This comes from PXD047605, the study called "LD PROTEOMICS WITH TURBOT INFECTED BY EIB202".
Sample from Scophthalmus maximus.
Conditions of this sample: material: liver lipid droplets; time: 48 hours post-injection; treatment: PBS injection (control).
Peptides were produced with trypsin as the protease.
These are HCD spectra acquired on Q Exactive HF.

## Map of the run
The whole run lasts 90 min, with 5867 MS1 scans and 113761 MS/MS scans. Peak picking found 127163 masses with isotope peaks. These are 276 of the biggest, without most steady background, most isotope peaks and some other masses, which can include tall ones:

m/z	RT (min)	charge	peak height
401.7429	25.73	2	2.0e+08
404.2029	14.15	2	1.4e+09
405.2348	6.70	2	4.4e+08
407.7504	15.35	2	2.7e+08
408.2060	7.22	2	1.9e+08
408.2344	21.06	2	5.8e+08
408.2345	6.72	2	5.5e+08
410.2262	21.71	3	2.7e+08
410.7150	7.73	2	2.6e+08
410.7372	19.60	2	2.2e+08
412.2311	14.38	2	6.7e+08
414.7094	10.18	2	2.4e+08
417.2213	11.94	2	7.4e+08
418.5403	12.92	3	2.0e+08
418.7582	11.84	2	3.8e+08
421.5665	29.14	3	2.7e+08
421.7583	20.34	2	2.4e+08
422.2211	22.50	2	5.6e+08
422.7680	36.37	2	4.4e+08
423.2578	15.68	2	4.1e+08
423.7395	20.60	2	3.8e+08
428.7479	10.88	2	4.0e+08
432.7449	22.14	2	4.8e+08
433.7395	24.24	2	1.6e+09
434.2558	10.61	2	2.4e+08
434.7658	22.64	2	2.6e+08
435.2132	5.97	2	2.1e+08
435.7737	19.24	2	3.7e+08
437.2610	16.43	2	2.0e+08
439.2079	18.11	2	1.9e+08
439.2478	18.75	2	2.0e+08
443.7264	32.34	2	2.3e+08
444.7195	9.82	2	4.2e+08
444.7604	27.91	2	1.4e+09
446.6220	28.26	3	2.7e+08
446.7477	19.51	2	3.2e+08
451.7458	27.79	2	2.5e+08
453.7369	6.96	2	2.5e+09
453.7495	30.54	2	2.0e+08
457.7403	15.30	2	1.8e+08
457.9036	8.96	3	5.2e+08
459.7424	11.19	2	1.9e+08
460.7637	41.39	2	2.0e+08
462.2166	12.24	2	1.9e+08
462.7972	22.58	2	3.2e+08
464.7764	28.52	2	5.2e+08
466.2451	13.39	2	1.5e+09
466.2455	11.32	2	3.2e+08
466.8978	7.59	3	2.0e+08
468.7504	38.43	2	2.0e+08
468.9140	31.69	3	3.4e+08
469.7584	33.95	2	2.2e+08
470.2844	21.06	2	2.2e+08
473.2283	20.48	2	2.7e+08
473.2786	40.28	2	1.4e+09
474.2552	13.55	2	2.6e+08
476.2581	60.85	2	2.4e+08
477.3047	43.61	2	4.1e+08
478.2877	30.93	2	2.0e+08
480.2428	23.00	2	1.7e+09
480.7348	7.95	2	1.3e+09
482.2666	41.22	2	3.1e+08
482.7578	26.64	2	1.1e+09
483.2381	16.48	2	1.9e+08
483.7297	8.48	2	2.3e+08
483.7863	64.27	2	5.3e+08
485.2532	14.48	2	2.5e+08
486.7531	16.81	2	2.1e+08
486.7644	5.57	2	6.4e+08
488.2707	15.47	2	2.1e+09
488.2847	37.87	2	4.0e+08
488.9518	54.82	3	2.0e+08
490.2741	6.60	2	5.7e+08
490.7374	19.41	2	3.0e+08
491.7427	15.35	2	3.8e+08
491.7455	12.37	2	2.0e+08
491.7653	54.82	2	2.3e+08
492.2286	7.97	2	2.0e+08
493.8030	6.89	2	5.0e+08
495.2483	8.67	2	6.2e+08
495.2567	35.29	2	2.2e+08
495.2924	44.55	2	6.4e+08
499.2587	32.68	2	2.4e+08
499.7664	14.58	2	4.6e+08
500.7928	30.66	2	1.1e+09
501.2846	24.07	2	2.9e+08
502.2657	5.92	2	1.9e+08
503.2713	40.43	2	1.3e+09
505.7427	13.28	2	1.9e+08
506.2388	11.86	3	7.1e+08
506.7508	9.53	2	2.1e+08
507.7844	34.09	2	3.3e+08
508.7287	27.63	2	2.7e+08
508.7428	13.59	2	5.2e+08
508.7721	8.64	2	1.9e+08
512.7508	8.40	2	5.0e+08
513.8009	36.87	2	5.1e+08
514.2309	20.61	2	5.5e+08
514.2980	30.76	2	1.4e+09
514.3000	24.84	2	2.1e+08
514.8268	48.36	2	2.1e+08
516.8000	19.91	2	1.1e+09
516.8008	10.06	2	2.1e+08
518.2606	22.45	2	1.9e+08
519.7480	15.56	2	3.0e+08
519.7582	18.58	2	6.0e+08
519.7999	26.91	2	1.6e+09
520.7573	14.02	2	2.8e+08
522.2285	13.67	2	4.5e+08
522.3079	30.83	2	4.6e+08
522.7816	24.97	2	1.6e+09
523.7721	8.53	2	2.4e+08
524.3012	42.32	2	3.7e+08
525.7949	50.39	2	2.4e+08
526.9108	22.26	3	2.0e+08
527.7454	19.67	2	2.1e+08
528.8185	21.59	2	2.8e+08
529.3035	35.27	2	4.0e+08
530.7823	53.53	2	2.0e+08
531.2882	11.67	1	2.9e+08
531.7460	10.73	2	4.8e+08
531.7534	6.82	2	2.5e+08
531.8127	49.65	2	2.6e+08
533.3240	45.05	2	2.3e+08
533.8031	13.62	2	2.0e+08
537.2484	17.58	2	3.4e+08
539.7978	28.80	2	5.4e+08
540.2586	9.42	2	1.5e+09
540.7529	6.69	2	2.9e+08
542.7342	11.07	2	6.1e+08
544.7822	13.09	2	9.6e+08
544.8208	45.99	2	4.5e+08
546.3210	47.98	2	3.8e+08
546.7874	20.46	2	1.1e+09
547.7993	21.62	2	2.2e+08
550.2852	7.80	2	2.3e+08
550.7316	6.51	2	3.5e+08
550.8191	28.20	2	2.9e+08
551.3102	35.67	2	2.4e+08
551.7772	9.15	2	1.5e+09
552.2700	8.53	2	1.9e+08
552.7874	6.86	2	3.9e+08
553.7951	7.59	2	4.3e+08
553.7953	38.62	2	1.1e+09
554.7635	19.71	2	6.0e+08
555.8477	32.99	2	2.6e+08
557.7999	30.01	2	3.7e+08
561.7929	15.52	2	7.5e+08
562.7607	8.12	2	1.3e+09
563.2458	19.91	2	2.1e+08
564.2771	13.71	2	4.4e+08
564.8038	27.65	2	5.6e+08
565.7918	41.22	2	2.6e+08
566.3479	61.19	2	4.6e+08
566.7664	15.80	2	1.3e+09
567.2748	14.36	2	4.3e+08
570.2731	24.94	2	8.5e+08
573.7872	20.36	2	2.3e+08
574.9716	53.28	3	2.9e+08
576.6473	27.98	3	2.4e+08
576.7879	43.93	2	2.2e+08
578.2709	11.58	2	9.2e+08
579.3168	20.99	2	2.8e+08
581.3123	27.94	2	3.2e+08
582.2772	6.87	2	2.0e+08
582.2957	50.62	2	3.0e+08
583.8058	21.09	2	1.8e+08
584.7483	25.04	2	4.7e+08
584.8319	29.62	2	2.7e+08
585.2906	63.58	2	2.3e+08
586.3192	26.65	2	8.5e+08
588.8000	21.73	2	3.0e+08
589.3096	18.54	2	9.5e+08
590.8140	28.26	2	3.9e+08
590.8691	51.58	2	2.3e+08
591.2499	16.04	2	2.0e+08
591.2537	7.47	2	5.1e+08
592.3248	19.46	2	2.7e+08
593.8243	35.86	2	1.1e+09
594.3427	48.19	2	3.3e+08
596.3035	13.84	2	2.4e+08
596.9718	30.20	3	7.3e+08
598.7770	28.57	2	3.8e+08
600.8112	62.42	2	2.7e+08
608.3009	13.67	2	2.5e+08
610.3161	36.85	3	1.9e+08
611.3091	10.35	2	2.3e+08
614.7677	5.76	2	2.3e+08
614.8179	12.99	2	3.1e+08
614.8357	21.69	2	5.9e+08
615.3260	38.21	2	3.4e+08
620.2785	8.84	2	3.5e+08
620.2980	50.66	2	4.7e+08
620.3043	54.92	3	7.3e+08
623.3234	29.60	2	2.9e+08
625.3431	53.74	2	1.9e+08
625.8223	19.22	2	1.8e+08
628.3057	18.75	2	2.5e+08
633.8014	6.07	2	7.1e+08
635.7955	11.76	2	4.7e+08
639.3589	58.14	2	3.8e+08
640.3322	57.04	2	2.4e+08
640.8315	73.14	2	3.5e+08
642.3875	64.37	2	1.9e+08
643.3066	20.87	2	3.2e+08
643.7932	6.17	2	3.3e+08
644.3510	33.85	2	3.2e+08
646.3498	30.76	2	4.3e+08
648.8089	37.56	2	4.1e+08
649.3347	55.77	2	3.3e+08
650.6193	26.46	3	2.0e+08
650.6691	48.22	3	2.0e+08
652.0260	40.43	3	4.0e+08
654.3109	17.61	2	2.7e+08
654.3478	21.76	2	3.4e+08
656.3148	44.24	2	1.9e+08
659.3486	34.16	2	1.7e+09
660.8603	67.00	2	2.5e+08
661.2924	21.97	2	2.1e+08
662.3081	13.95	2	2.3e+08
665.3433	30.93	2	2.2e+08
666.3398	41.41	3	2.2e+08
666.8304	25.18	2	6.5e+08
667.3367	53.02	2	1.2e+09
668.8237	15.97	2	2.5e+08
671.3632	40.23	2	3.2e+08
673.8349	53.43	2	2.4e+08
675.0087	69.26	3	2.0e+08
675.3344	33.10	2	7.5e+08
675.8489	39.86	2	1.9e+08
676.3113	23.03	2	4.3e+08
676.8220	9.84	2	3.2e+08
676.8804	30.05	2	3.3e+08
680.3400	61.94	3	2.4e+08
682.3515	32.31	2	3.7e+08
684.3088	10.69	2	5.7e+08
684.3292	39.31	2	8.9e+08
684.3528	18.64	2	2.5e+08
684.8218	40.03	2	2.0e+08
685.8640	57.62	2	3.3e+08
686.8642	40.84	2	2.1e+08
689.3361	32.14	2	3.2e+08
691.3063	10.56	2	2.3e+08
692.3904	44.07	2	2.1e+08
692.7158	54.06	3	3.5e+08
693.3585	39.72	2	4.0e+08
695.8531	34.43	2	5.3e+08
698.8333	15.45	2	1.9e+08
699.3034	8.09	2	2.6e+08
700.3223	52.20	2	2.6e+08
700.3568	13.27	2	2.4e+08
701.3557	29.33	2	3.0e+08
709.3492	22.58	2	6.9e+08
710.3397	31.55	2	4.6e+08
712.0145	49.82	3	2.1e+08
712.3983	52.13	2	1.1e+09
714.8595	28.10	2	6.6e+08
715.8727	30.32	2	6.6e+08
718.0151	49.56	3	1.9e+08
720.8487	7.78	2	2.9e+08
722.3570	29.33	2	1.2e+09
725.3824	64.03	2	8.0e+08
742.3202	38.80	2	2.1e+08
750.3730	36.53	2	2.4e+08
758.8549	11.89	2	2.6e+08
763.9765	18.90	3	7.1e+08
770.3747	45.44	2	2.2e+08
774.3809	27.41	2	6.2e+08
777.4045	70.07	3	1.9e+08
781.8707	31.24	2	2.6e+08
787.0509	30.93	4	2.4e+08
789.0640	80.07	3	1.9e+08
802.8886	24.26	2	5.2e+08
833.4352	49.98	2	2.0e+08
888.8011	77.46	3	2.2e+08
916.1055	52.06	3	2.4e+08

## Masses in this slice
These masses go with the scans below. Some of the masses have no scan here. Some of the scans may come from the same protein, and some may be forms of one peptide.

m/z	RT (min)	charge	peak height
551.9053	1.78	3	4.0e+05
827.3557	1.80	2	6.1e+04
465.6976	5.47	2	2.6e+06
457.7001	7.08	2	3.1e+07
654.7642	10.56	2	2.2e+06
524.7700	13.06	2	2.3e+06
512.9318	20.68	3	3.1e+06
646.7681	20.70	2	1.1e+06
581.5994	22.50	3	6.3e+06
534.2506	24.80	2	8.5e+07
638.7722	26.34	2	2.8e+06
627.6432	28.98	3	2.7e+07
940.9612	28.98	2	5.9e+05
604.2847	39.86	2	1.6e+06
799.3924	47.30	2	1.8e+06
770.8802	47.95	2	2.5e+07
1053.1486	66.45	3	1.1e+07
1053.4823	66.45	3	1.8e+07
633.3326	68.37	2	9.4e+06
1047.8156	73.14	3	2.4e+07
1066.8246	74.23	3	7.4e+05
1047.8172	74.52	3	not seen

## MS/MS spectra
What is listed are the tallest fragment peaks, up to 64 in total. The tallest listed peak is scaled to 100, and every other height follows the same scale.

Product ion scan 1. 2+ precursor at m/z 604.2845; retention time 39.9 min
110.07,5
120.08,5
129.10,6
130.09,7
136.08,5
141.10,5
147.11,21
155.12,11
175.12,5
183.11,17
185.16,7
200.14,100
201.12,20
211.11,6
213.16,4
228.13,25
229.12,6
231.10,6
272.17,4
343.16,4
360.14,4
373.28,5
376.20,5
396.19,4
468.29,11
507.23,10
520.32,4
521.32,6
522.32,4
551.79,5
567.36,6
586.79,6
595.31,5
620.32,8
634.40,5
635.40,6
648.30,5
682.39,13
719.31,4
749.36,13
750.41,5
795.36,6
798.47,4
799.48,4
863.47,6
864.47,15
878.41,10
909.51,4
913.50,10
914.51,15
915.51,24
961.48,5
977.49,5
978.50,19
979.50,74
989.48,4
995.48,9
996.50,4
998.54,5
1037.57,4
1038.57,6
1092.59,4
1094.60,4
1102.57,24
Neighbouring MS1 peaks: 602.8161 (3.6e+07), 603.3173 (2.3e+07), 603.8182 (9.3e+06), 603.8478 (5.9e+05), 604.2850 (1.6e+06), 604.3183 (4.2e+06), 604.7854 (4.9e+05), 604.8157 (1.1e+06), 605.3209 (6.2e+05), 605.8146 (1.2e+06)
Peak annotations:
ion	m/z
y1	175.12
y4	376.20
y5	507.23
y6	620.32
y7	749.36
y8	878.41
b2	229.12
b2-H2O	211.11
a2	201.12
Ranking:
1. DITEEIMSGGR	probable
Likely also present: LGGANLDVPVPR [z=2] - b3 228.13, y2 272.17, y4 468.29, y5 567.36, y6 682.39, y10 1037.57, y11 1094.60

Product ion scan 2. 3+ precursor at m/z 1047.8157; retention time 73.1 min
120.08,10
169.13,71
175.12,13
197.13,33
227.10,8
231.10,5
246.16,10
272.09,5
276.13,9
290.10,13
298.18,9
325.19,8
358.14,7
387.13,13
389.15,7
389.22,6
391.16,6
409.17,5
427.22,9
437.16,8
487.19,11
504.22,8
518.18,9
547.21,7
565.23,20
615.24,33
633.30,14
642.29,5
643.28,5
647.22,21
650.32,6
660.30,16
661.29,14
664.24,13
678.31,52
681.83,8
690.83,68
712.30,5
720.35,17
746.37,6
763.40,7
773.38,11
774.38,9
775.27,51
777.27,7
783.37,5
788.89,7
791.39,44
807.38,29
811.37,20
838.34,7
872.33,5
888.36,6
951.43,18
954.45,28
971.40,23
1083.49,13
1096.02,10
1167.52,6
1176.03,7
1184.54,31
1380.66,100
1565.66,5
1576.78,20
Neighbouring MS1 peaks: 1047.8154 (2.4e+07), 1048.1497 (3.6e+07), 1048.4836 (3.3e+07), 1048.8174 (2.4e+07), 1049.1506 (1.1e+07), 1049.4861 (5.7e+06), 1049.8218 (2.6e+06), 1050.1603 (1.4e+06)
Peak annotations:
ion	m/z
y1	175.12
y2	246.16
y6	720.35
y7	807.38
y8	954.45
y9	1083.49
y10	1184.54
y12	1380.66
y12²⁺	690.83
y14	1576.78
y14²⁺	788.89
y19²⁺	1096.02
y20²⁺	1176.03
b3	290.10
b4	437.16
b5	565.23
b6	678.31
b7	791.39
b8	951.43
b13	1565.66
y10-NH3	1167.52
y12-H2O²⁺	681.83
b3-H2O	272.09
b5-H2O	547.21
b6-H2O	660.30
b7-H2O	773.38
a4	409.17
a6	650.32
a7	763.40
internal-PV-CO	169.13
internal-PV	197.13
internal-PE	227.10
internal-TE	231.10
internal-FQ	276.13
internal-PVT	298.18
internal-QPV	325.19
internal-PEM	358.14
internal-C[Carbamidomethyl]PE	387.13
internal-MEQ	389.15
internal-FQL	389.22
internal-DFQ	391.16
internal-PVTE	427.22
internal-PEME	487.19
internal-C[Carbamidomethyl]PEM	518.18
internal-PEMEQ	615.24
internal-PEMEQP	712.30
immonium F	120.08
Ranking:
1. SSDFQLIC[Carbamidomethyl]PEMEQPVPVTEFSSC[Carbamidomethyl]NLAR	confident

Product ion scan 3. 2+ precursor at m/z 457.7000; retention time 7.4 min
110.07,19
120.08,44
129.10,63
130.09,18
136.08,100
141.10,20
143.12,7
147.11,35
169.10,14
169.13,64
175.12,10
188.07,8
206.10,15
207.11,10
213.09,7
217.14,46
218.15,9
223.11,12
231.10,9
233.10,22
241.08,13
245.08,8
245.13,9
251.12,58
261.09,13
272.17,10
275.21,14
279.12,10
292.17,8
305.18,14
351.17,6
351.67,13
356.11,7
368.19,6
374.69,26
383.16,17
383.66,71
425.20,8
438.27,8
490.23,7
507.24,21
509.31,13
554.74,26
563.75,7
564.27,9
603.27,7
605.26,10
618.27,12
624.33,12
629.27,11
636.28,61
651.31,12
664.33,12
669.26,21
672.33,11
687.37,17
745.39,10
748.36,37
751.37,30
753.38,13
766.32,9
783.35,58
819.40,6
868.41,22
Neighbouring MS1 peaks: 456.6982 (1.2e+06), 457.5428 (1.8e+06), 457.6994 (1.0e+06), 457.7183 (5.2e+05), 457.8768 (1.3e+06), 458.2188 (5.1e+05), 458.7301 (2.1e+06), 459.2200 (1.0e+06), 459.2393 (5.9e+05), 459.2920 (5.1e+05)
Peak annotations:
ion	m/z
y1	147.11
y2	218.15
y3	305.18
y5	507.24
y6	636.28
y7	783.35
b2	279.12
y1-H2O	129.10
y1-NH3	130.09
y6-H2O	618.27
y7-NH3	766.32
y7-NH3²⁺	383.66
a2	251.12
immonium F	120.08
Ranking:
1. MFESDSAK	confident

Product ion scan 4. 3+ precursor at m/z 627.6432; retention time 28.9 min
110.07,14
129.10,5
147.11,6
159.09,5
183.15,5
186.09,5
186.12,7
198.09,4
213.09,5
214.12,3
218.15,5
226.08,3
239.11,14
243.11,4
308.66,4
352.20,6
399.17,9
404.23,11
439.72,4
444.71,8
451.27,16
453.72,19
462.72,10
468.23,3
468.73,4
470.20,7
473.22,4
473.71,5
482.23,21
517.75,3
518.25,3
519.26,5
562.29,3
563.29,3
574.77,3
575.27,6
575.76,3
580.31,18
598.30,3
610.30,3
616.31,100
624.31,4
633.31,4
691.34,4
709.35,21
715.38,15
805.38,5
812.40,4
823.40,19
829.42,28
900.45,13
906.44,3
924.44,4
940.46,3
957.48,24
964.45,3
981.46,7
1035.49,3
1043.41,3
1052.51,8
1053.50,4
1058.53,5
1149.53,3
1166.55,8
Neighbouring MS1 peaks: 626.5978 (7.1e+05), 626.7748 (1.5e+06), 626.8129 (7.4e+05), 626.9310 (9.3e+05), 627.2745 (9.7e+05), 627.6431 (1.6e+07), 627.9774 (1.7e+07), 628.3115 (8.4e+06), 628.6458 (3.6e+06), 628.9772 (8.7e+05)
Peak annotations:
ion	m/z
y1	147.11
y2	218.15
y3	404.23
y4	519.26
y5	616.31
y5²⁺	308.66
y6	715.38
y7	829.42
y8	900.45
y9	957.48
y10	1058.53
b2	239.11
b3	352.20
b4	451.27
b5	580.31
b6	709.35
b7	823.40
b8	924.44
b8²⁺	462.72
b9	981.46
b10	1052.51
b11	1166.55
b12²⁺	633.31
y1-H2O	129.10
y5-H2O	598.30
y7-NH3	812.40
y9-NH3	940.46
b5-H2O	562.29
b6-H2O	691.34
b7-H2O	805.38
b8-H2O	906.44
b8-H2O²⁺	453.72
b9-NH3	964.45
b9-H2O²⁺	482.23
b10-H2O²⁺	517.75
b11-NH3	1149.53
b11-H2O²⁺	574.77
b11-NH3²⁺	575.27
b12-H2O²⁺	624.31
internal-AN	186.09
internal-NV-CO	186.12
internal-PD	213.09
internal-NV	214.12
internal-GAN	243.11
internal-PDW	399.17
internal-PDWA	470.20
immonium H	110.07
immonium W	159.09
b10-H2O²⁺ iso1	518.25
Ranking:
1. HTIVEENTGANVPDWAK	confident

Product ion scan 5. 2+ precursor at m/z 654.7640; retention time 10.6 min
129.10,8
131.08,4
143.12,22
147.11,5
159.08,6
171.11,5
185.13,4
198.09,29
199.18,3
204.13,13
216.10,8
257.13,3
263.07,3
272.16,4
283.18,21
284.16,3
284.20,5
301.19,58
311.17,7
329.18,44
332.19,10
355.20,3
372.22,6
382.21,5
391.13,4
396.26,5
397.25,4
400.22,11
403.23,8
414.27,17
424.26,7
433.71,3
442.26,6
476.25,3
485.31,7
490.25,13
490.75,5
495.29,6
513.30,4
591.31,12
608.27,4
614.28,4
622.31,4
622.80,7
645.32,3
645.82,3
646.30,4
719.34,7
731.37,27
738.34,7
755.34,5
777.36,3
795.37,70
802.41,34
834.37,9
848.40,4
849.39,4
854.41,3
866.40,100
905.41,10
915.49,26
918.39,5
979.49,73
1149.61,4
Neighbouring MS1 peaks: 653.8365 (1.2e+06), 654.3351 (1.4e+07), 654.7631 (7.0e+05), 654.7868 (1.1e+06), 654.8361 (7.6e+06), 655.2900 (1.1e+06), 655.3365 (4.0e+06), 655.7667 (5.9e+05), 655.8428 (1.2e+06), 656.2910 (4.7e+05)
Peak annotations:
ion	m/z
y1	147.11
y5	608.27
y6	755.34
y7	918.39
b2	263.07
b3	391.13
y1-H2O	129.10
y7-CH4SO	854.41
Ranking:
1. M[Oxidation]DQYFAQM[Oxidation]DK	probable
Likely also present: GTGIIAGM[Oxidation]TSAQGK [z=2] - b2 159.08, y2 204.13, b3 216.10, b4 329.18, y3 332.19, y4 403.23, b5 442.26, b6 513.30, y6 591.31, y8 795.37, y9 866.40, y10 979.49

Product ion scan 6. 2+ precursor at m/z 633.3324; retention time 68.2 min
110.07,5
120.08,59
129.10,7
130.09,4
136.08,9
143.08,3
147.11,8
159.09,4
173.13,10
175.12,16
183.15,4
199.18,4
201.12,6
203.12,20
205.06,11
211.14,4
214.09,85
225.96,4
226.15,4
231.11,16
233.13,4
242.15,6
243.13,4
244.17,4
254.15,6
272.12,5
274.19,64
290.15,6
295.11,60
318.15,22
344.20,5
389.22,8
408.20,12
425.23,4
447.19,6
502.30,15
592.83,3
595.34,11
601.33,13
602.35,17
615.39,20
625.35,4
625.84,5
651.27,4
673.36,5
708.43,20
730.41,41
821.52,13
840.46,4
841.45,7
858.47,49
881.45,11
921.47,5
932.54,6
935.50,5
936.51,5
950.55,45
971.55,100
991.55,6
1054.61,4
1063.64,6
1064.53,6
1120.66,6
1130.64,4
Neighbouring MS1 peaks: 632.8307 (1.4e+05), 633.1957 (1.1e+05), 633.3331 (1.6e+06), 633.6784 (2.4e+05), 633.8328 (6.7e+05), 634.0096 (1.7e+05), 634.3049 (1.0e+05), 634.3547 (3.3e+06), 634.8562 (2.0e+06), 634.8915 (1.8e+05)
Peak annotations:
ion	m/z
y1	175.12
y2	274.19
y3	389.22
y4	502.30
y5	615.39
y6	730.41
y7	858.47
y8	971.55
b2	295.11
b3	408.20
b5	651.27
y7-H2O	840.46
y7-NH3	841.45
b2-CH4SO	231.11
b3-CH4SO	344.20
precursor-CH4SO²⁺	601.33
internal-LQ	242.15
immonium F	120.08
Ranking:
1. FM[Oxidation]LQDILDVR	confident

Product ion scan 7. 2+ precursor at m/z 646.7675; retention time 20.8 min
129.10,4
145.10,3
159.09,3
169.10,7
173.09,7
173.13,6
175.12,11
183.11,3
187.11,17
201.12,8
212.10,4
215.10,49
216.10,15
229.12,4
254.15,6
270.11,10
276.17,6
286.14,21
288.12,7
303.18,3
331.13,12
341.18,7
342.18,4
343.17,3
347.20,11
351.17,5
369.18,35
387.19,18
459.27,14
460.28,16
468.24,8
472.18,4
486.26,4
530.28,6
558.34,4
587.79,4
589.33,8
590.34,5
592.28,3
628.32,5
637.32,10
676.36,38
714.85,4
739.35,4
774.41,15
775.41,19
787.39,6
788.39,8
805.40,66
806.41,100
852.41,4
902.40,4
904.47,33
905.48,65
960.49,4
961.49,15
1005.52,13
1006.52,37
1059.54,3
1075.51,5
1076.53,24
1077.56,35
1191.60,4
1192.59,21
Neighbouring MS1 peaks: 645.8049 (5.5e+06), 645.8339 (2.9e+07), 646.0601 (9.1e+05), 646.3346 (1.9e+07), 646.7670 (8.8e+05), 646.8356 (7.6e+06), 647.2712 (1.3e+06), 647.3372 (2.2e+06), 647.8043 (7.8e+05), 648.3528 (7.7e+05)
Against scan 5, the neutral mass is about 15.99 Da lighter. Moved by the same mass: scan 5's y5 to 592.28, y6 to 739.35, y7 to 902.40.
Peak annotations:
ion	m/z
y5	592.28
y6	739.35
y7	902.40
y1-H2O	129.10
Ranking:
1. M[Oxidation]DQYFAQMDK	probable
Likely also present: VDATVESEIATR [z=2] - y1 175.12, b2 215.10, y2 276.17, b3 286.14, y3 347.20, b4 387.19, b5 486.26, y5 589.33, y6 676.36, y7 805.40, y8 904.47, y9 1005.52

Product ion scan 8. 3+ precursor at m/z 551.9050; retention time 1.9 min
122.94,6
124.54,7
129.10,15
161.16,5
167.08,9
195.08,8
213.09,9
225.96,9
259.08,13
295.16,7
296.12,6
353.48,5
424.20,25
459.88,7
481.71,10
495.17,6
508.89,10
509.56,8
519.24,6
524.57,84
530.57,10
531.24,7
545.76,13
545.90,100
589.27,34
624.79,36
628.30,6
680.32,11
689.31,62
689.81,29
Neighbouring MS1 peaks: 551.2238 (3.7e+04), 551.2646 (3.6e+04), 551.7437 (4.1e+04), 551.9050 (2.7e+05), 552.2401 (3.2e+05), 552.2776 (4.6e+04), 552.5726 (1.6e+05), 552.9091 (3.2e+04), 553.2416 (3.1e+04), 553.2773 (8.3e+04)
Peak annotations:
ion	m/z
y4²⁺	295.16
y6²⁺	424.20
y7²⁺	481.71
y8²⁺	545.76
y9²⁺	589.27
y10²⁺	624.79
y11²⁺	689.31
y11³⁺	459.88
y12³⁺	508.89
y11-H2O²⁺	680.32
b2-CH4SO	213.09
b2-H2O	259.08
precursor-CH4SO³⁺	530.57
precursor-H2O³⁺	545.90
Ranking:
1. EM[Oxidation]EASKDEEERER	confident

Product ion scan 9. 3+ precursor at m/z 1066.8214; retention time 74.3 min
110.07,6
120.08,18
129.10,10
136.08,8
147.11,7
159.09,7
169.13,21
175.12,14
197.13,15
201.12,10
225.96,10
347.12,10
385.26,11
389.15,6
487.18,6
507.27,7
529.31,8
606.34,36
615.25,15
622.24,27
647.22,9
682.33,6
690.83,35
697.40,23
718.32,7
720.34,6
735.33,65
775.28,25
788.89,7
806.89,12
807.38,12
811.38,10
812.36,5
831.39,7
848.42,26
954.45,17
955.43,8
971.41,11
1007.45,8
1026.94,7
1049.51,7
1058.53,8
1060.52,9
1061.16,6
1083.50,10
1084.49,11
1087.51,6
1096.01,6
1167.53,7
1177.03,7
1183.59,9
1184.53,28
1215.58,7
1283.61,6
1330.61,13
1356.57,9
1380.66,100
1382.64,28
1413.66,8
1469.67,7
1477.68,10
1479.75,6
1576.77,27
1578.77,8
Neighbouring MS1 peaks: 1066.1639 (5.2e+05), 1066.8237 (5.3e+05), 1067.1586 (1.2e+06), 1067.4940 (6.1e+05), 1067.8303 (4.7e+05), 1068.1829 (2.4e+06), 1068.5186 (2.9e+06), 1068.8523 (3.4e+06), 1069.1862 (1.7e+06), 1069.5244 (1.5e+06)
Against scan 2, the neutral mass is about 57.02 Da heavier. The peaks in common include scan 2's y8, y9, y10, y12, y12²⁺, y14, y14²⁺ and y19²⁺. Shifted by that mass: scan 2's b3 to 347.12, b5 to 622.24, b6 to 735.33, b7 to 848.42.
Peak annotations:
ion	m/z
y1	175.12
y6	720.34
y7	807.38
y8	954.45
y9	1083.50
y10	1184.53
y11	1283.61
y12	1380.66
y12²⁺	690.83
y13	1479.75
y14	1576.77
y14²⁺	788.89
y19²⁺	1096.01
b3	347.12
b5	622.24
b6	735.33
b7	848.42
y10-NH3	1167.53
y12-NH3²⁺	682.33
y19-NH3²⁺	1087.51
b7-NH3	831.39
precursor-NH3³⁺	1061.16
internal-PV-CO	169.13
internal-PV	197.13
internal-VT	201.12
internal-PEME	487.18
internal-PEMEQ	615.25
immonium F	120.08
y9 iso1	1084.49
Ranking:
1. [Carbamidomethyl]-SSDFQLIC[Carbamidomethyl]PEMEQPVPVTEFSSC[Carbamidomethyl]NLAR	likely

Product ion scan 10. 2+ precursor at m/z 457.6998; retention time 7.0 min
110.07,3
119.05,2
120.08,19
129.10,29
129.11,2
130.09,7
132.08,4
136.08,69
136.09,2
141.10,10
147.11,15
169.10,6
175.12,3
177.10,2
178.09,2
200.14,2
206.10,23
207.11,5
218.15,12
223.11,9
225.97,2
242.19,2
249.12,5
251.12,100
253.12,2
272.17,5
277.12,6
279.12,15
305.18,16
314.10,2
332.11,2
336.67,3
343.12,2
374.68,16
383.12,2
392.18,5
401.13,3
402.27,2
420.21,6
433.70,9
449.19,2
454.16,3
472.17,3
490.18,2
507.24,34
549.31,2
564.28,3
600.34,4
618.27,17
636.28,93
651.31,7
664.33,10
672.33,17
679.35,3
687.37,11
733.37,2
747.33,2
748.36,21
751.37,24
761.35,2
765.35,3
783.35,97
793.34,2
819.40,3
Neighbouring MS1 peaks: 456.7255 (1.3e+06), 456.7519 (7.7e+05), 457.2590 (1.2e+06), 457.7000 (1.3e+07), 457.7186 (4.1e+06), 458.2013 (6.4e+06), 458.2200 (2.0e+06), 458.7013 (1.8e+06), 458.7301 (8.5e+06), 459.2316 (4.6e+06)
The same precursor as scan 3 and at about the same time. The peaks in common include scan 3's b2, y1, y2, y3, y5, y6 and y7.
Peak annotations:
ion	m/z
y1	147.11
y2	218.15
y3	305.18
y4	420.21
y5	507.24
y6	636.28
y7	783.35
y7²⁺	392.18
b2	279.12
y1-H2O	129.10
y1-NH3	130.09
y2-H2O	200.14
y6-H2O	618.27
y7-H2O	765.35
a2	251.12
precursor-NH3²⁺	449.19
internal-FE-CO	249.12
internal-FE	277.12
immonium F	120.08
Ranking:
1. MFESDSAK	confident
Likely also present: YSDM[Oxidation]ALAK [z=2] - y4 402.27, y5 549.31, y6 664.33, y7 751.37

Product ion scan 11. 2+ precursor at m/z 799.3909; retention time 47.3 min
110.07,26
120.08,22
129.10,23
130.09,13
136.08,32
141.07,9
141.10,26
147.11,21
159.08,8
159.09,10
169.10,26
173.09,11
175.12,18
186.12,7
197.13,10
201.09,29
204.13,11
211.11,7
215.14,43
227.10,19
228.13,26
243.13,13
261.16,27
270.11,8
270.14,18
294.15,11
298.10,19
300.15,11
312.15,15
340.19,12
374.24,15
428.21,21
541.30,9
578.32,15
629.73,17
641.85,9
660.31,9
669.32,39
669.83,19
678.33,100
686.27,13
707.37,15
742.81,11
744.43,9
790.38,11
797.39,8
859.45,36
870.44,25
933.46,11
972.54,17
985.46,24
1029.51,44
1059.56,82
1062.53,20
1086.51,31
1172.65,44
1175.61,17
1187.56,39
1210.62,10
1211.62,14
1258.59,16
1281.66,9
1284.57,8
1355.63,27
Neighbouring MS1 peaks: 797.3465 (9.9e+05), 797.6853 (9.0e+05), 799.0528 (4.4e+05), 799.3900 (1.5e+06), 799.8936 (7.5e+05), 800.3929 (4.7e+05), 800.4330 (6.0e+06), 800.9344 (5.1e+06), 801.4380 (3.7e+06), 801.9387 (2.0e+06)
Peak annotations: none
Ranking: unknown

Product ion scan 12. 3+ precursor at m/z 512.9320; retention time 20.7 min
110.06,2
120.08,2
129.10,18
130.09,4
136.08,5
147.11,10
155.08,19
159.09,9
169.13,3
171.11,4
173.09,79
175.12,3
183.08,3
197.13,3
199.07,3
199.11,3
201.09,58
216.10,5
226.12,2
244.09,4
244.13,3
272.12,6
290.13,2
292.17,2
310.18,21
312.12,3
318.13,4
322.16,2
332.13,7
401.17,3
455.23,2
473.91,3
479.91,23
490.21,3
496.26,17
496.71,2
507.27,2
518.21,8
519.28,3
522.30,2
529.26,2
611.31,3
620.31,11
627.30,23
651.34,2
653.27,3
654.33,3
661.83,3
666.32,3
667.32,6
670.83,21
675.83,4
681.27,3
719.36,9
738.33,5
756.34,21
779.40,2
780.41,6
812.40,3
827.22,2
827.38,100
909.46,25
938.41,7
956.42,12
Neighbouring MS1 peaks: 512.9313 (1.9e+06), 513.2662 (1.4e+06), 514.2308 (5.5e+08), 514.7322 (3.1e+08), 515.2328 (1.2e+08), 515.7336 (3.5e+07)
Peak annotations:
ion	m/z
y1	175.12
y4	507.27
y5	654.33
y7	812.40
y8	909.46
y8²⁺	455.23
y9²⁺	519.28
y11²⁺	620.31
y12²⁺	670.83
y13²⁺	719.36
y13³⁺	479.91
b2	197.13
y12-H2O²⁺	661.83
b6-NH3	611.31
a2	169.13
immonium F	120.08
Ranking:
1. VPTSDKPGTFANFR	confident

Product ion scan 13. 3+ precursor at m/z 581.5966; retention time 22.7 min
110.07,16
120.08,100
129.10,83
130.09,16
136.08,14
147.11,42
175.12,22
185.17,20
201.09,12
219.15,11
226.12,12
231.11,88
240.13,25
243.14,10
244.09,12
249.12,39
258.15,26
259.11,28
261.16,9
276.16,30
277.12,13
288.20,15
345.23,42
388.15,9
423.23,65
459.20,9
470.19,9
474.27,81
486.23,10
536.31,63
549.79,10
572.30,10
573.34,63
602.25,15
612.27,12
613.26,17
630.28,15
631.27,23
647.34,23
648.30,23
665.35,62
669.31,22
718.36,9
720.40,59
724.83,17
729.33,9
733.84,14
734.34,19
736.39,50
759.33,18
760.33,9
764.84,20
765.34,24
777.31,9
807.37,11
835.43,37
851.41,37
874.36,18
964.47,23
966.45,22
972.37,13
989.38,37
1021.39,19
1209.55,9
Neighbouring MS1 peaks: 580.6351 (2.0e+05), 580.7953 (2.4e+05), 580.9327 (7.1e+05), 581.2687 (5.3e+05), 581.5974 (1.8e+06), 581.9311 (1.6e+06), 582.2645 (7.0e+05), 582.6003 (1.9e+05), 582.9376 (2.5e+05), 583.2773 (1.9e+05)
Peak annotations:
ion	m/z
y1	147.11
y2	276.16
y3	423.23
y4	536.31
y5	665.35
y6	736.39
y7	851.41
y8	966.45
y11²⁺	669.31
y12²⁺	733.84
y13²⁺	807.37
b2	277.12
y1-H2O	129.10
y1-NH3	130.09
y2-H2O	258.15
y5-H2O	647.34
y12-H2O²⁺	724.83
b2-H2O	259.11
b3-H2O	388.15
b5-H2O	631.27
b6-H2O	759.33
b6-NH3	760.33
b7-H2O	874.36
b8-H2O	989.38
a2	249.12
internal-AE	201.09
internal-DQ	244.09
internal-IF	261.16
immonium F	120.08
y12²⁺ iso1	734.34
Ranking:
1. EFEKDQDDAEIFEK	confident
Likely also present: NKDQGSM[Oxidation]EDFVEGLR [z=3] - y1 175.12, b2 243.14, y2 288.20, y3 345.23, y4 474.27, b4 486.23, y5 573.34, b6 630.28, y6 720.40, y7 835.43, y8 964.47, b9 1021.39

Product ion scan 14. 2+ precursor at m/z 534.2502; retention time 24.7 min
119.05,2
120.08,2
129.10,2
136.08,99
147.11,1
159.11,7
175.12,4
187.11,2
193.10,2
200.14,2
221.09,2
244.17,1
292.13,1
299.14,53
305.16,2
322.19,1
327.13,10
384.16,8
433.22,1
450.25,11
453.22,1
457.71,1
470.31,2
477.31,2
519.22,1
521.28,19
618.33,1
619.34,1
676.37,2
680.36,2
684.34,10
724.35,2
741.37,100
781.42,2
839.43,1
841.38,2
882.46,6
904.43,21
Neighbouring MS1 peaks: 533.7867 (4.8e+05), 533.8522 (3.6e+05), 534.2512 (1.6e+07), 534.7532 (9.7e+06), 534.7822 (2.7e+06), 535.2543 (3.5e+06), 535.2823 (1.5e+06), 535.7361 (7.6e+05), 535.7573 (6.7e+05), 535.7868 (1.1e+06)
Peak annotations:
ion	m/z
y1	175.12
y2	322.19
y4	450.25
y5	521.28
y6	684.34
y7	741.37
y8	904.43
b2	327.13
b3	384.16
y2-NH3	305.16
y4-NH3	433.22
y7-NH3	724.35
a2	299.14
internal-YG-CO	193.10
internal-YG	221.09
internal-GYA	292.13
immonium F	120.08
immonium Y	136.08
Ranking:
1. YYGYAGAFR	confident

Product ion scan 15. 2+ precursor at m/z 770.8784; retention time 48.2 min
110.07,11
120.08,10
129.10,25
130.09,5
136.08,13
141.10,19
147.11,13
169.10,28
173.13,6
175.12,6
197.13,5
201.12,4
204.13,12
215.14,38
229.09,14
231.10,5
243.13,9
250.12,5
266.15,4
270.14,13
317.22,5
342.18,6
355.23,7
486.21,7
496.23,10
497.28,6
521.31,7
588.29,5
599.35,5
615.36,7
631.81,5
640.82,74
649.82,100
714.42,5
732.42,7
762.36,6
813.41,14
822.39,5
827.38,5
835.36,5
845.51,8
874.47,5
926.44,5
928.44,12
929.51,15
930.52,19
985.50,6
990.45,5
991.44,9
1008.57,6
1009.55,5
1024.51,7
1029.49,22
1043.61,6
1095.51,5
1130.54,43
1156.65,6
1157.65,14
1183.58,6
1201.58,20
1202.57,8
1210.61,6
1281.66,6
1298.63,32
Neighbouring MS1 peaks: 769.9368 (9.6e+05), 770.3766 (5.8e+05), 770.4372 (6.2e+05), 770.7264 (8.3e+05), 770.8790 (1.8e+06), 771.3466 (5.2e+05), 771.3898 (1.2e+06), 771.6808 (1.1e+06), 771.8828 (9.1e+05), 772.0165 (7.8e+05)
Peak annotations:
ion	m/z
y1	147.11
y2	204.13
y3	317.22
y5	521.31
y7	813.41
y8	928.44
y9	1029.49
y10	1130.54
y11	1201.58
y12	1298.63
y12²⁺	649.82
b2	243.13
y1-H2O	129.10
y1-NH3	130.09
a2	215.14
precursor-NH3²⁺	762.36
internal-PA-CO	141.10
internal-PA	169.10
internal-PAT	270.14
immonium F	120.08
immonium Y	136.08
Ranking:
1. EIPATTDYEGFLGK	confident

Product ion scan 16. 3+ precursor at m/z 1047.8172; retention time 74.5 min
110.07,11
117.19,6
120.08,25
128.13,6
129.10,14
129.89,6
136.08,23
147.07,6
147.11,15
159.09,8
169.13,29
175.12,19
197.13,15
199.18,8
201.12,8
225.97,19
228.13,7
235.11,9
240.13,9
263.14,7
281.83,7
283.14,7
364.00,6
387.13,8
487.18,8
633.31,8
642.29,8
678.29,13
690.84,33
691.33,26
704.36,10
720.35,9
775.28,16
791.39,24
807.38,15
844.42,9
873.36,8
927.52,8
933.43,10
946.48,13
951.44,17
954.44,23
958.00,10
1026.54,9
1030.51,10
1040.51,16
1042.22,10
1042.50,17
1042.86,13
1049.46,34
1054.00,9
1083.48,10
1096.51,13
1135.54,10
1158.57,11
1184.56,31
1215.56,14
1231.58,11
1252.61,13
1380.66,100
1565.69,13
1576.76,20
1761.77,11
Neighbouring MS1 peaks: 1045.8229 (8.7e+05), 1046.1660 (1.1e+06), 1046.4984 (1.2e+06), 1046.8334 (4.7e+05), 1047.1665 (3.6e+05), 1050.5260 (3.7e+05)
Same precursor as scan 2. Recurring here: that scan's y6, y7, y8, y9, y10, y12, y12²⁺ and y14.
Peak annotations:
ion	m/z
y1	175.12
y5	633.31
y6	720.35
y7	807.38
y8	954.44
y9	1083.48
y10	1184.56
y12	1380.66
y12²⁺	690.84
y14	1576.76
b7	791.39
b8	951.44
b13	1565.69
b15	1761.77
y15-NH3²⁺	844.42
a2	147.07
internal-PV-CO	169.13
internal-PV	197.13
internal-VT	201.12
internal-NL	228.13
internal-FS	235.11
internal-C[Carbamidomethyl]PE	387.13
internal-PEME	487.18
immonium F	120.08
Ranking:
1. SSDFQLIC[Carbamidomethyl]PEMEQPVPVTEFSSC[Carbamidomethyl]NLAR	probable

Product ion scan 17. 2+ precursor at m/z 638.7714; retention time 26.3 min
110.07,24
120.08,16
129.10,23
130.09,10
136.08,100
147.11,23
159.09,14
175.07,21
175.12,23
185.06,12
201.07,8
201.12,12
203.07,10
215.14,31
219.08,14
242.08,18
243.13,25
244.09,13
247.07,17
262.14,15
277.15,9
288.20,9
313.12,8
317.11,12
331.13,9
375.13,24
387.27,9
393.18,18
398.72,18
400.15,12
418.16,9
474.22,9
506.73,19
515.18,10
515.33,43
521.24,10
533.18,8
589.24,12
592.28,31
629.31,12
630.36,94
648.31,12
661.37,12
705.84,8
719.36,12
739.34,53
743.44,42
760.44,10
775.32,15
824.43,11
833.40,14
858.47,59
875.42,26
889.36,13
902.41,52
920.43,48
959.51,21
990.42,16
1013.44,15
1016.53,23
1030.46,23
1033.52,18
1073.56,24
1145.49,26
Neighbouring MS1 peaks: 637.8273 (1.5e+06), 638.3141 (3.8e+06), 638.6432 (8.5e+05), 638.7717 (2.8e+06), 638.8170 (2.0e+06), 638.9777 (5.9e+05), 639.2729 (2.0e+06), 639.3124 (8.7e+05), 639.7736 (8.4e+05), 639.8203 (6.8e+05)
Against scan 7, the neutral mass is about 15.99 Da lighter. Shared peaks include scan 7's y5, y6 and y7.
Peak annotations:
ion	m/z
y1	147.11
y2	262.14
y3	393.18
y4	521.24
y5	592.28
y6	739.34
y7	902.41
y8	1030.46
y9	1145.49
b2	247.07
b3	375.13
y1-H2O	129.10
y1-NH3	130.09
y8-NH3	1013.44
y8-H2O²⁺	506.73
a2	219.08
immonium F	120.08
immonium Y	136.08
Ranking:
1. MDQYFAQMDK	confident

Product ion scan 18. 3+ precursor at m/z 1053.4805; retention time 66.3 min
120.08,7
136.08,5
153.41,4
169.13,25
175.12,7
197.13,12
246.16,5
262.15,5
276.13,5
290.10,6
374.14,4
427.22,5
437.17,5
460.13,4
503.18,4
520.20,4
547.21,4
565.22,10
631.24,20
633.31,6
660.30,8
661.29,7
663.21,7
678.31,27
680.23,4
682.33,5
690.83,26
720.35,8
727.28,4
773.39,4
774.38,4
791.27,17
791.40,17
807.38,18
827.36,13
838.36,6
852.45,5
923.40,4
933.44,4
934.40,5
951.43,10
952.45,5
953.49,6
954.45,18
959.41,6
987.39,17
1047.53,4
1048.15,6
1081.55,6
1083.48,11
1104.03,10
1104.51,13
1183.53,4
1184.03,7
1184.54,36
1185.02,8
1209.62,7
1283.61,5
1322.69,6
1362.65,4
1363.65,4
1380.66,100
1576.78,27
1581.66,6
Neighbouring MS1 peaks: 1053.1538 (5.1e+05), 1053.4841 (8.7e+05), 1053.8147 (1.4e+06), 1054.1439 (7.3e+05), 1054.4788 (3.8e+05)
Peak annotations:
ion	m/z
y1	175.12
y2	246.16
y5	633.31
y6	720.35
y7	807.38
y8	954.45
y9	1083.48
y10	1184.54
y11	1283.61
y12	1380.66
y12²⁺	690.83
y14	1576.78
y19²⁺	1104.03
y20²⁺	1184.03
b3	290.10
b4	437.17
b5	565.22
b6	678.31
b7	791.40
b8	951.43
b13	1581.66
y12-H2O	1362.65
y12-NH3	1363.65
y12-NH3²⁺	682.33
b5-H2O	547.21
b6-H2O	660.30
b6-NH3	661.29
b7-H2O	773.39
b8-NH3	934.40
internal-PV-CO	169.13
internal-PV	197.13
internal-FQ	276.13
internal-PEM[Oxidation]	374.14
internal-PVTE	427.22
internal-PEM[Oxidation]E	503.18
internal-PEM[Oxidation]EQ	631.24
immonium F	120.08
Ranking:
1. SSDFQLIC[Carbamidomethyl]PEM[Oxidation]EQPVPVTEFSSC[Carbamidomethyl]NLAR picked at isotope +1	probable

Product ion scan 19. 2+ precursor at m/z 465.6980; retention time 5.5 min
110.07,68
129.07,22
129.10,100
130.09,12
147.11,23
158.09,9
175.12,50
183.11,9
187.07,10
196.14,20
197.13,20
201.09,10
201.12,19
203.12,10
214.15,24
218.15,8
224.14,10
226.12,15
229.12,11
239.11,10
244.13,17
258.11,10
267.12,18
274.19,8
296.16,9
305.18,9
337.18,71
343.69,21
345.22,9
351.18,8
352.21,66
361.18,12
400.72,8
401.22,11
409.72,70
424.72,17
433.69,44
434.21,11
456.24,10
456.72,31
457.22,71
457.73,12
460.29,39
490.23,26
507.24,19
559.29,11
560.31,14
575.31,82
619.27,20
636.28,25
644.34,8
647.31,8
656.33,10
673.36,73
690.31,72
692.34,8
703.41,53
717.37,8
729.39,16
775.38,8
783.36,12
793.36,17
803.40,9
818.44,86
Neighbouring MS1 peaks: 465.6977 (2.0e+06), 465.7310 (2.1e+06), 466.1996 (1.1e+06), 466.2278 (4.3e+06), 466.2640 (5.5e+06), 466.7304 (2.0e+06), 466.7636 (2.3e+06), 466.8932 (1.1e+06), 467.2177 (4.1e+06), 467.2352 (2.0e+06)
Against scan 3, the neutral mass is about 16.00 Da heavier. Shared peaks include scan 3's y1, y2, y3, y5, y6 and y7.
Peak annotations:
ion	m/z
y1	147.11
y2	218.15
y3	305.18
y5	507.24
y6	636.28
y7	783.36
y1-H2O	129.10
y1-NH3	130.09
y2-NH3	201.12
y6-NH3	619.27
a2	267.12
Ranking:
1. M[Oxidation]FESDSAK	probable
Likely also present: IDKDTAIR [z=2] - y1 175.12, b2 229.12, y4 460.29, y5 575.31, y6 703.41, y7 818.44

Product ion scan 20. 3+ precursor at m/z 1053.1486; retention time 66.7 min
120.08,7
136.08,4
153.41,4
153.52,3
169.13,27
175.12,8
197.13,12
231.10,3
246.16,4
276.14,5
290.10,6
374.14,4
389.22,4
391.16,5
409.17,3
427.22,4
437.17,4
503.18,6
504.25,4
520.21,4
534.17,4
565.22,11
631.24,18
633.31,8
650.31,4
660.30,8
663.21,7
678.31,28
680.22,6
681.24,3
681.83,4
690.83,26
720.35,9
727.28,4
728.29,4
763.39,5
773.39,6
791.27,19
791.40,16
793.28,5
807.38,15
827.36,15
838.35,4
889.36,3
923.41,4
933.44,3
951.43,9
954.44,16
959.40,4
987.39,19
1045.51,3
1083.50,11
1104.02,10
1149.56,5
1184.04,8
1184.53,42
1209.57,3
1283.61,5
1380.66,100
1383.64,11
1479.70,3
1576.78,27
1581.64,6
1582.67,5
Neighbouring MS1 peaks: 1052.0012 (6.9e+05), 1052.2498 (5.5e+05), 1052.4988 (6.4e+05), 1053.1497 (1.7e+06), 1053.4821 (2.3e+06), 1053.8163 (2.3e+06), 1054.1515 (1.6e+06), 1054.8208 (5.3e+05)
Against scan 16, this peptide measures about 15.99 Da heavier. Shared peaks include that scan's y6, y7, y8, y9, y10, y12, y12²⁺ and y14.
Peak annotations:
ion	m/z
y1	175.12
y2	246.16
y5	633.31
y6	720.35
y7	807.38
y8	954.44
y9	1083.50
y10	1184.53
y11	1283.61
y12	1380.66
y12²⁺	690.83
y13	1479.70
y14	1576.78
y19²⁺	1104.02
y20²⁺	1184.04
b3	290.10
b4	437.17
b5	565.22
b6	678.31
b7	791.40
b8	951.43
b13	1581.64
y12-H2O²⁺	681.83
b6-H2O	660.30
b7-H2O	773.39
a4	409.17
a6	650.31
a7	763.39
internal-PV-CO	169.13
internal-PV	197.13
internal-TE	231.10
internal-FQ	276.14
internal-PEM[Oxidation]	374.14
internal-FQL	389.22
internal-DFQ	391.16
internal-PVTE	427.22
internal-PEM[Oxidation]E	503.18
internal-DFQL	504.25
internal-PEM[Oxidation]EQ	631.24
internal-PEM[Oxidation]EQP	728.29
immonium F	120.08
Ranking:
1. SSDFQLIC[Carbamidomethyl]PEM[Oxidation]EQPVPVTEFSSC[Carbamidomethyl]NLAR	confident

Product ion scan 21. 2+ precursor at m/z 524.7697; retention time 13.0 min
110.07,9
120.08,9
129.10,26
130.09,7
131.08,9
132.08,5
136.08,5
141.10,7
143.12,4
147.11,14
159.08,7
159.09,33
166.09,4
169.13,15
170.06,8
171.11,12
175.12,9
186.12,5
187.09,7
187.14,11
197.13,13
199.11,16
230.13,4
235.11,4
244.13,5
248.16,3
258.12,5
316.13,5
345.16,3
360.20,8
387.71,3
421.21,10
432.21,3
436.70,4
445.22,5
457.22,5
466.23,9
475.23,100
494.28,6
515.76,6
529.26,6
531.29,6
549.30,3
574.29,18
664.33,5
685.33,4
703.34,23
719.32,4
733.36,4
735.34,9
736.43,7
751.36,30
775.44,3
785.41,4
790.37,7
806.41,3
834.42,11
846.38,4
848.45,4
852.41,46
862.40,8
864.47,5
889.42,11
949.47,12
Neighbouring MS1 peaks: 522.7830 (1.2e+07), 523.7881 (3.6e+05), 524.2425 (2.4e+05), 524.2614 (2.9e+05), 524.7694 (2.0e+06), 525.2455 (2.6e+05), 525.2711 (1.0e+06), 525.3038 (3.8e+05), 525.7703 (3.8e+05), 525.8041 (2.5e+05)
Against scan 12, the neutral mass is about 488.25 Da lighter. Recurring here: that scan's b2. Moved by the same mass, divided by the ion's charge: scan 12's y5 to 166.09 (y1 here), y8 to 421.21 (y4 here), y13²⁺ to 475.23 (y9²⁺ here).
Peak annotations:
ion	m/z
y1	166.09
y4	421.21
y5	549.30
y6	664.33
y7	751.36
y8	852.41
y9	949.47
y9²⁺	475.23
b2	197.13
y7-H2O	733.36
y9-H2O²⁺	466.23
a2	169.13
internal-GT-CO	131.08
internal-GT	159.08
internal-PT-CO	171.11
internal-PT	199.11
internal-DK	244.13
internal-TSDK	432.21
internal-PTSDK	529.26
immonium F	120.08
Ranking:
1. VPTSDKPGTF	confident

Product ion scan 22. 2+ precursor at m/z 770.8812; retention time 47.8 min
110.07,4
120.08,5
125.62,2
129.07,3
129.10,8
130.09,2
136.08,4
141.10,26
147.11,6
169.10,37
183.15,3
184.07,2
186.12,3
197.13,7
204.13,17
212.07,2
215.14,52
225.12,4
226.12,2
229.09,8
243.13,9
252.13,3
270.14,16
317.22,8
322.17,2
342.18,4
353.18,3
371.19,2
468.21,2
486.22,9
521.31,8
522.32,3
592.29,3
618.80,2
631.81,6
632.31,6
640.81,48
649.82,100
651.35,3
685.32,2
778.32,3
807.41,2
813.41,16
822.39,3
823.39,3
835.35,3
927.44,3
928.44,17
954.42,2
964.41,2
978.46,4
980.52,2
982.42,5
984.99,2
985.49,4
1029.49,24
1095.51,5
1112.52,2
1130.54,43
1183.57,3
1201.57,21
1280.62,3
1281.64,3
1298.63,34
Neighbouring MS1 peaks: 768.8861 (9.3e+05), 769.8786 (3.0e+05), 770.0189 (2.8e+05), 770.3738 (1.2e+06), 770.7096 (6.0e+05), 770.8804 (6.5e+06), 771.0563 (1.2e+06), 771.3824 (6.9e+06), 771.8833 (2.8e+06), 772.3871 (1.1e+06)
The same precursor as scan 15 and at about the same time. Recurring here: that scan's y5, y7, y8, y9, y10, y11, y12 and y12²⁺.
Peak annotations:
ion	m/z
y1	147.11
y2	204.13
y3	317.22
y5	521.31
y7	813.41
y8	928.44
y9	1029.49
y10	1130.54
y11	1201.57
y12	1298.63
y12²⁺	649.82
b2	243.13
y1-H2O	129.10
y1-NH3	130.09
y2-H2O	186.12
y10-H2O	1112.52
y11-H2O	1183.57
y12-H2O	1280.62
y12-H2O²⁺	640.81
b2-H2O	225.12
b3-H2O	322.17
a2	215.14
internal-PA-CO	141.10
internal-PA	169.10
internal-PAT-H2O	252.13
internal-PAT	270.14
internal-PATT	371.19
internal-PATTD	486.22
immonium F	120.08
immonium Y	136.08
Ranking:
1. EIPATTDYEGFLGK	confident

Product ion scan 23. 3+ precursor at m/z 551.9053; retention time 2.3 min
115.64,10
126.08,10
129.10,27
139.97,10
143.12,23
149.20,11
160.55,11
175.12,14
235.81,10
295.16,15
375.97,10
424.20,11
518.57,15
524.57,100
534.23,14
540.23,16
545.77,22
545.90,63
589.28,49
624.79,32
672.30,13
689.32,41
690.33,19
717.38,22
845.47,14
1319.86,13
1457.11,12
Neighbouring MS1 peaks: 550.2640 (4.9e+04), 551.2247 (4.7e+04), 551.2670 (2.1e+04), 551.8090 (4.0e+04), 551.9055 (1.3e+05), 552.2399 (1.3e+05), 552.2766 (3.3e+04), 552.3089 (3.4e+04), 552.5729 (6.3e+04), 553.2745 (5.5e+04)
The same precursor as scan 8 and at about the same time. Recurring here: that scan's y4²⁺, y6²⁺, y8²⁺, y9²⁺, y10²⁺ and y11²⁺.
Peak annotations:
ion	m/z
y1	175.12
y4²⁺	295.16
y6²⁺	424.20
y8²⁺	545.77
y9²⁺	589.28
y10²⁺	624.79
y11²⁺	689.32
precursor-H2O³⁺	545.90
Ranking:
1. EM[Oxidation]EASKDEEERER	confident

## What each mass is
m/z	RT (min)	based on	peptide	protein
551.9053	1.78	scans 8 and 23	EM[Oxidation]EASKDEEERER	Serotransferrin (A0A6A4TNT9)
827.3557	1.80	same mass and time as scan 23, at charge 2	EM[Oxidation]EASKDEEERER	Serotransferrin (A0A6A4TNT9)
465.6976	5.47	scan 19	M[Oxidation]FESDSAK	Serotransferrin (A0A6A4TNT9)
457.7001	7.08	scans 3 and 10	MFESDSAK	Serotransferrin (A0A6A4TNT9)
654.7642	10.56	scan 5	M[Oxidation]DQYFAQM[Oxidation]DK	Serotransferrin (A0A6A4TNT9)
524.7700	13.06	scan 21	VPTSDKPGTF	Serotransferrin (A0A6A4TNT9)
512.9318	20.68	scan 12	VPTSDKPGTFANFR	Serotransferrin (A0A6A4TNT9)
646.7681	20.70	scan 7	M[Oxidation]DQYFAQMDK	Serotransferrin (A0A6A4TNT9)
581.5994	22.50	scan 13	EFEKDQDDAEIFEK	Serotransferrin (A0A6A4TNT9)
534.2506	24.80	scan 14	YYGYAGAFR	Serotransferrin (A0A6A4TNT9)
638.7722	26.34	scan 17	MDQYFAQMDK	Serotransferrin (A0A6A4TNT9)
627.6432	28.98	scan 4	HTIVEENTGANVPDWAK	Serotransferrin (A0A6A4TNT9)
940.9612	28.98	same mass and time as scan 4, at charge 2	HTIVEENTGANVPDWAK	Serotransferrin (A0A6A4TNT9)
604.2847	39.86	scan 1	DITEEIMSGGR	Serotransferrin (A0A6A4TNT9)
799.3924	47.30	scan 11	not assigned	-
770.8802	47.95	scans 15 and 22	EIPATTDYEGFLGK	Serotransferrin (A0A6A4TNT9)
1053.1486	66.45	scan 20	SSDFQLIC[Carbamidomethyl]PEM[Oxidation]EQPVPVTEFSSC[Carbamidomethyl]NLAR	Serotransferrin (A0A6A4TNT9)
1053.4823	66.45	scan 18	SSDFQLIC[Carbamidomethyl]PEM[Oxidation]EQPVPVTEFSSC[Carbamidomethyl]NLAR picked at isotope +1	Serotransferrin (A0A6A4TNT9)
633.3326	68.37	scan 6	FM[Oxidation]LQDILDVR	Serotransferrin (A0A6A4TNT9)
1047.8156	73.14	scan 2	SSDFQLIC[Carbamidomethyl]PEMEQPVPVTEFSSC[Carbamidomethyl]NLAR	Serotransferrin (A0A6A4TNT9)
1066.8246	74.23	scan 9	[Carbamidomethyl]-SSDFQLIC[Carbamidomethyl]PEMEQPVPVTEFSSC[Carbamidomethyl]NLAR (uncertain)	Serotransferrin (A0A6A4TNT9), if the peptide is right
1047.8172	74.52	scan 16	SSDFQLIC[Carbamidomethyl]PEMEQPVPVTEFSSC[Carbamidomethyl]NLAR	Serotransferrin (A0A6A4TNT9)

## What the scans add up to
- Scans 1, 2, 3, 4, 5, 6, 7, 8, 10, 12, 13, 14, 15, 16, 17, 18, 19, 20, 21, 22 and 23: 12 peptides of Serotransferrin (F2P81_000588, A0A6A4TNT9). These scans cover residues 453-461, 475-491, 495-521, 559-566, 579-592, 803-813, 1393-1406, 1416-1429, 1433-1445, 1521-1530 and 1543-1552 of its 2221 residues. Scan 9 may belong here too.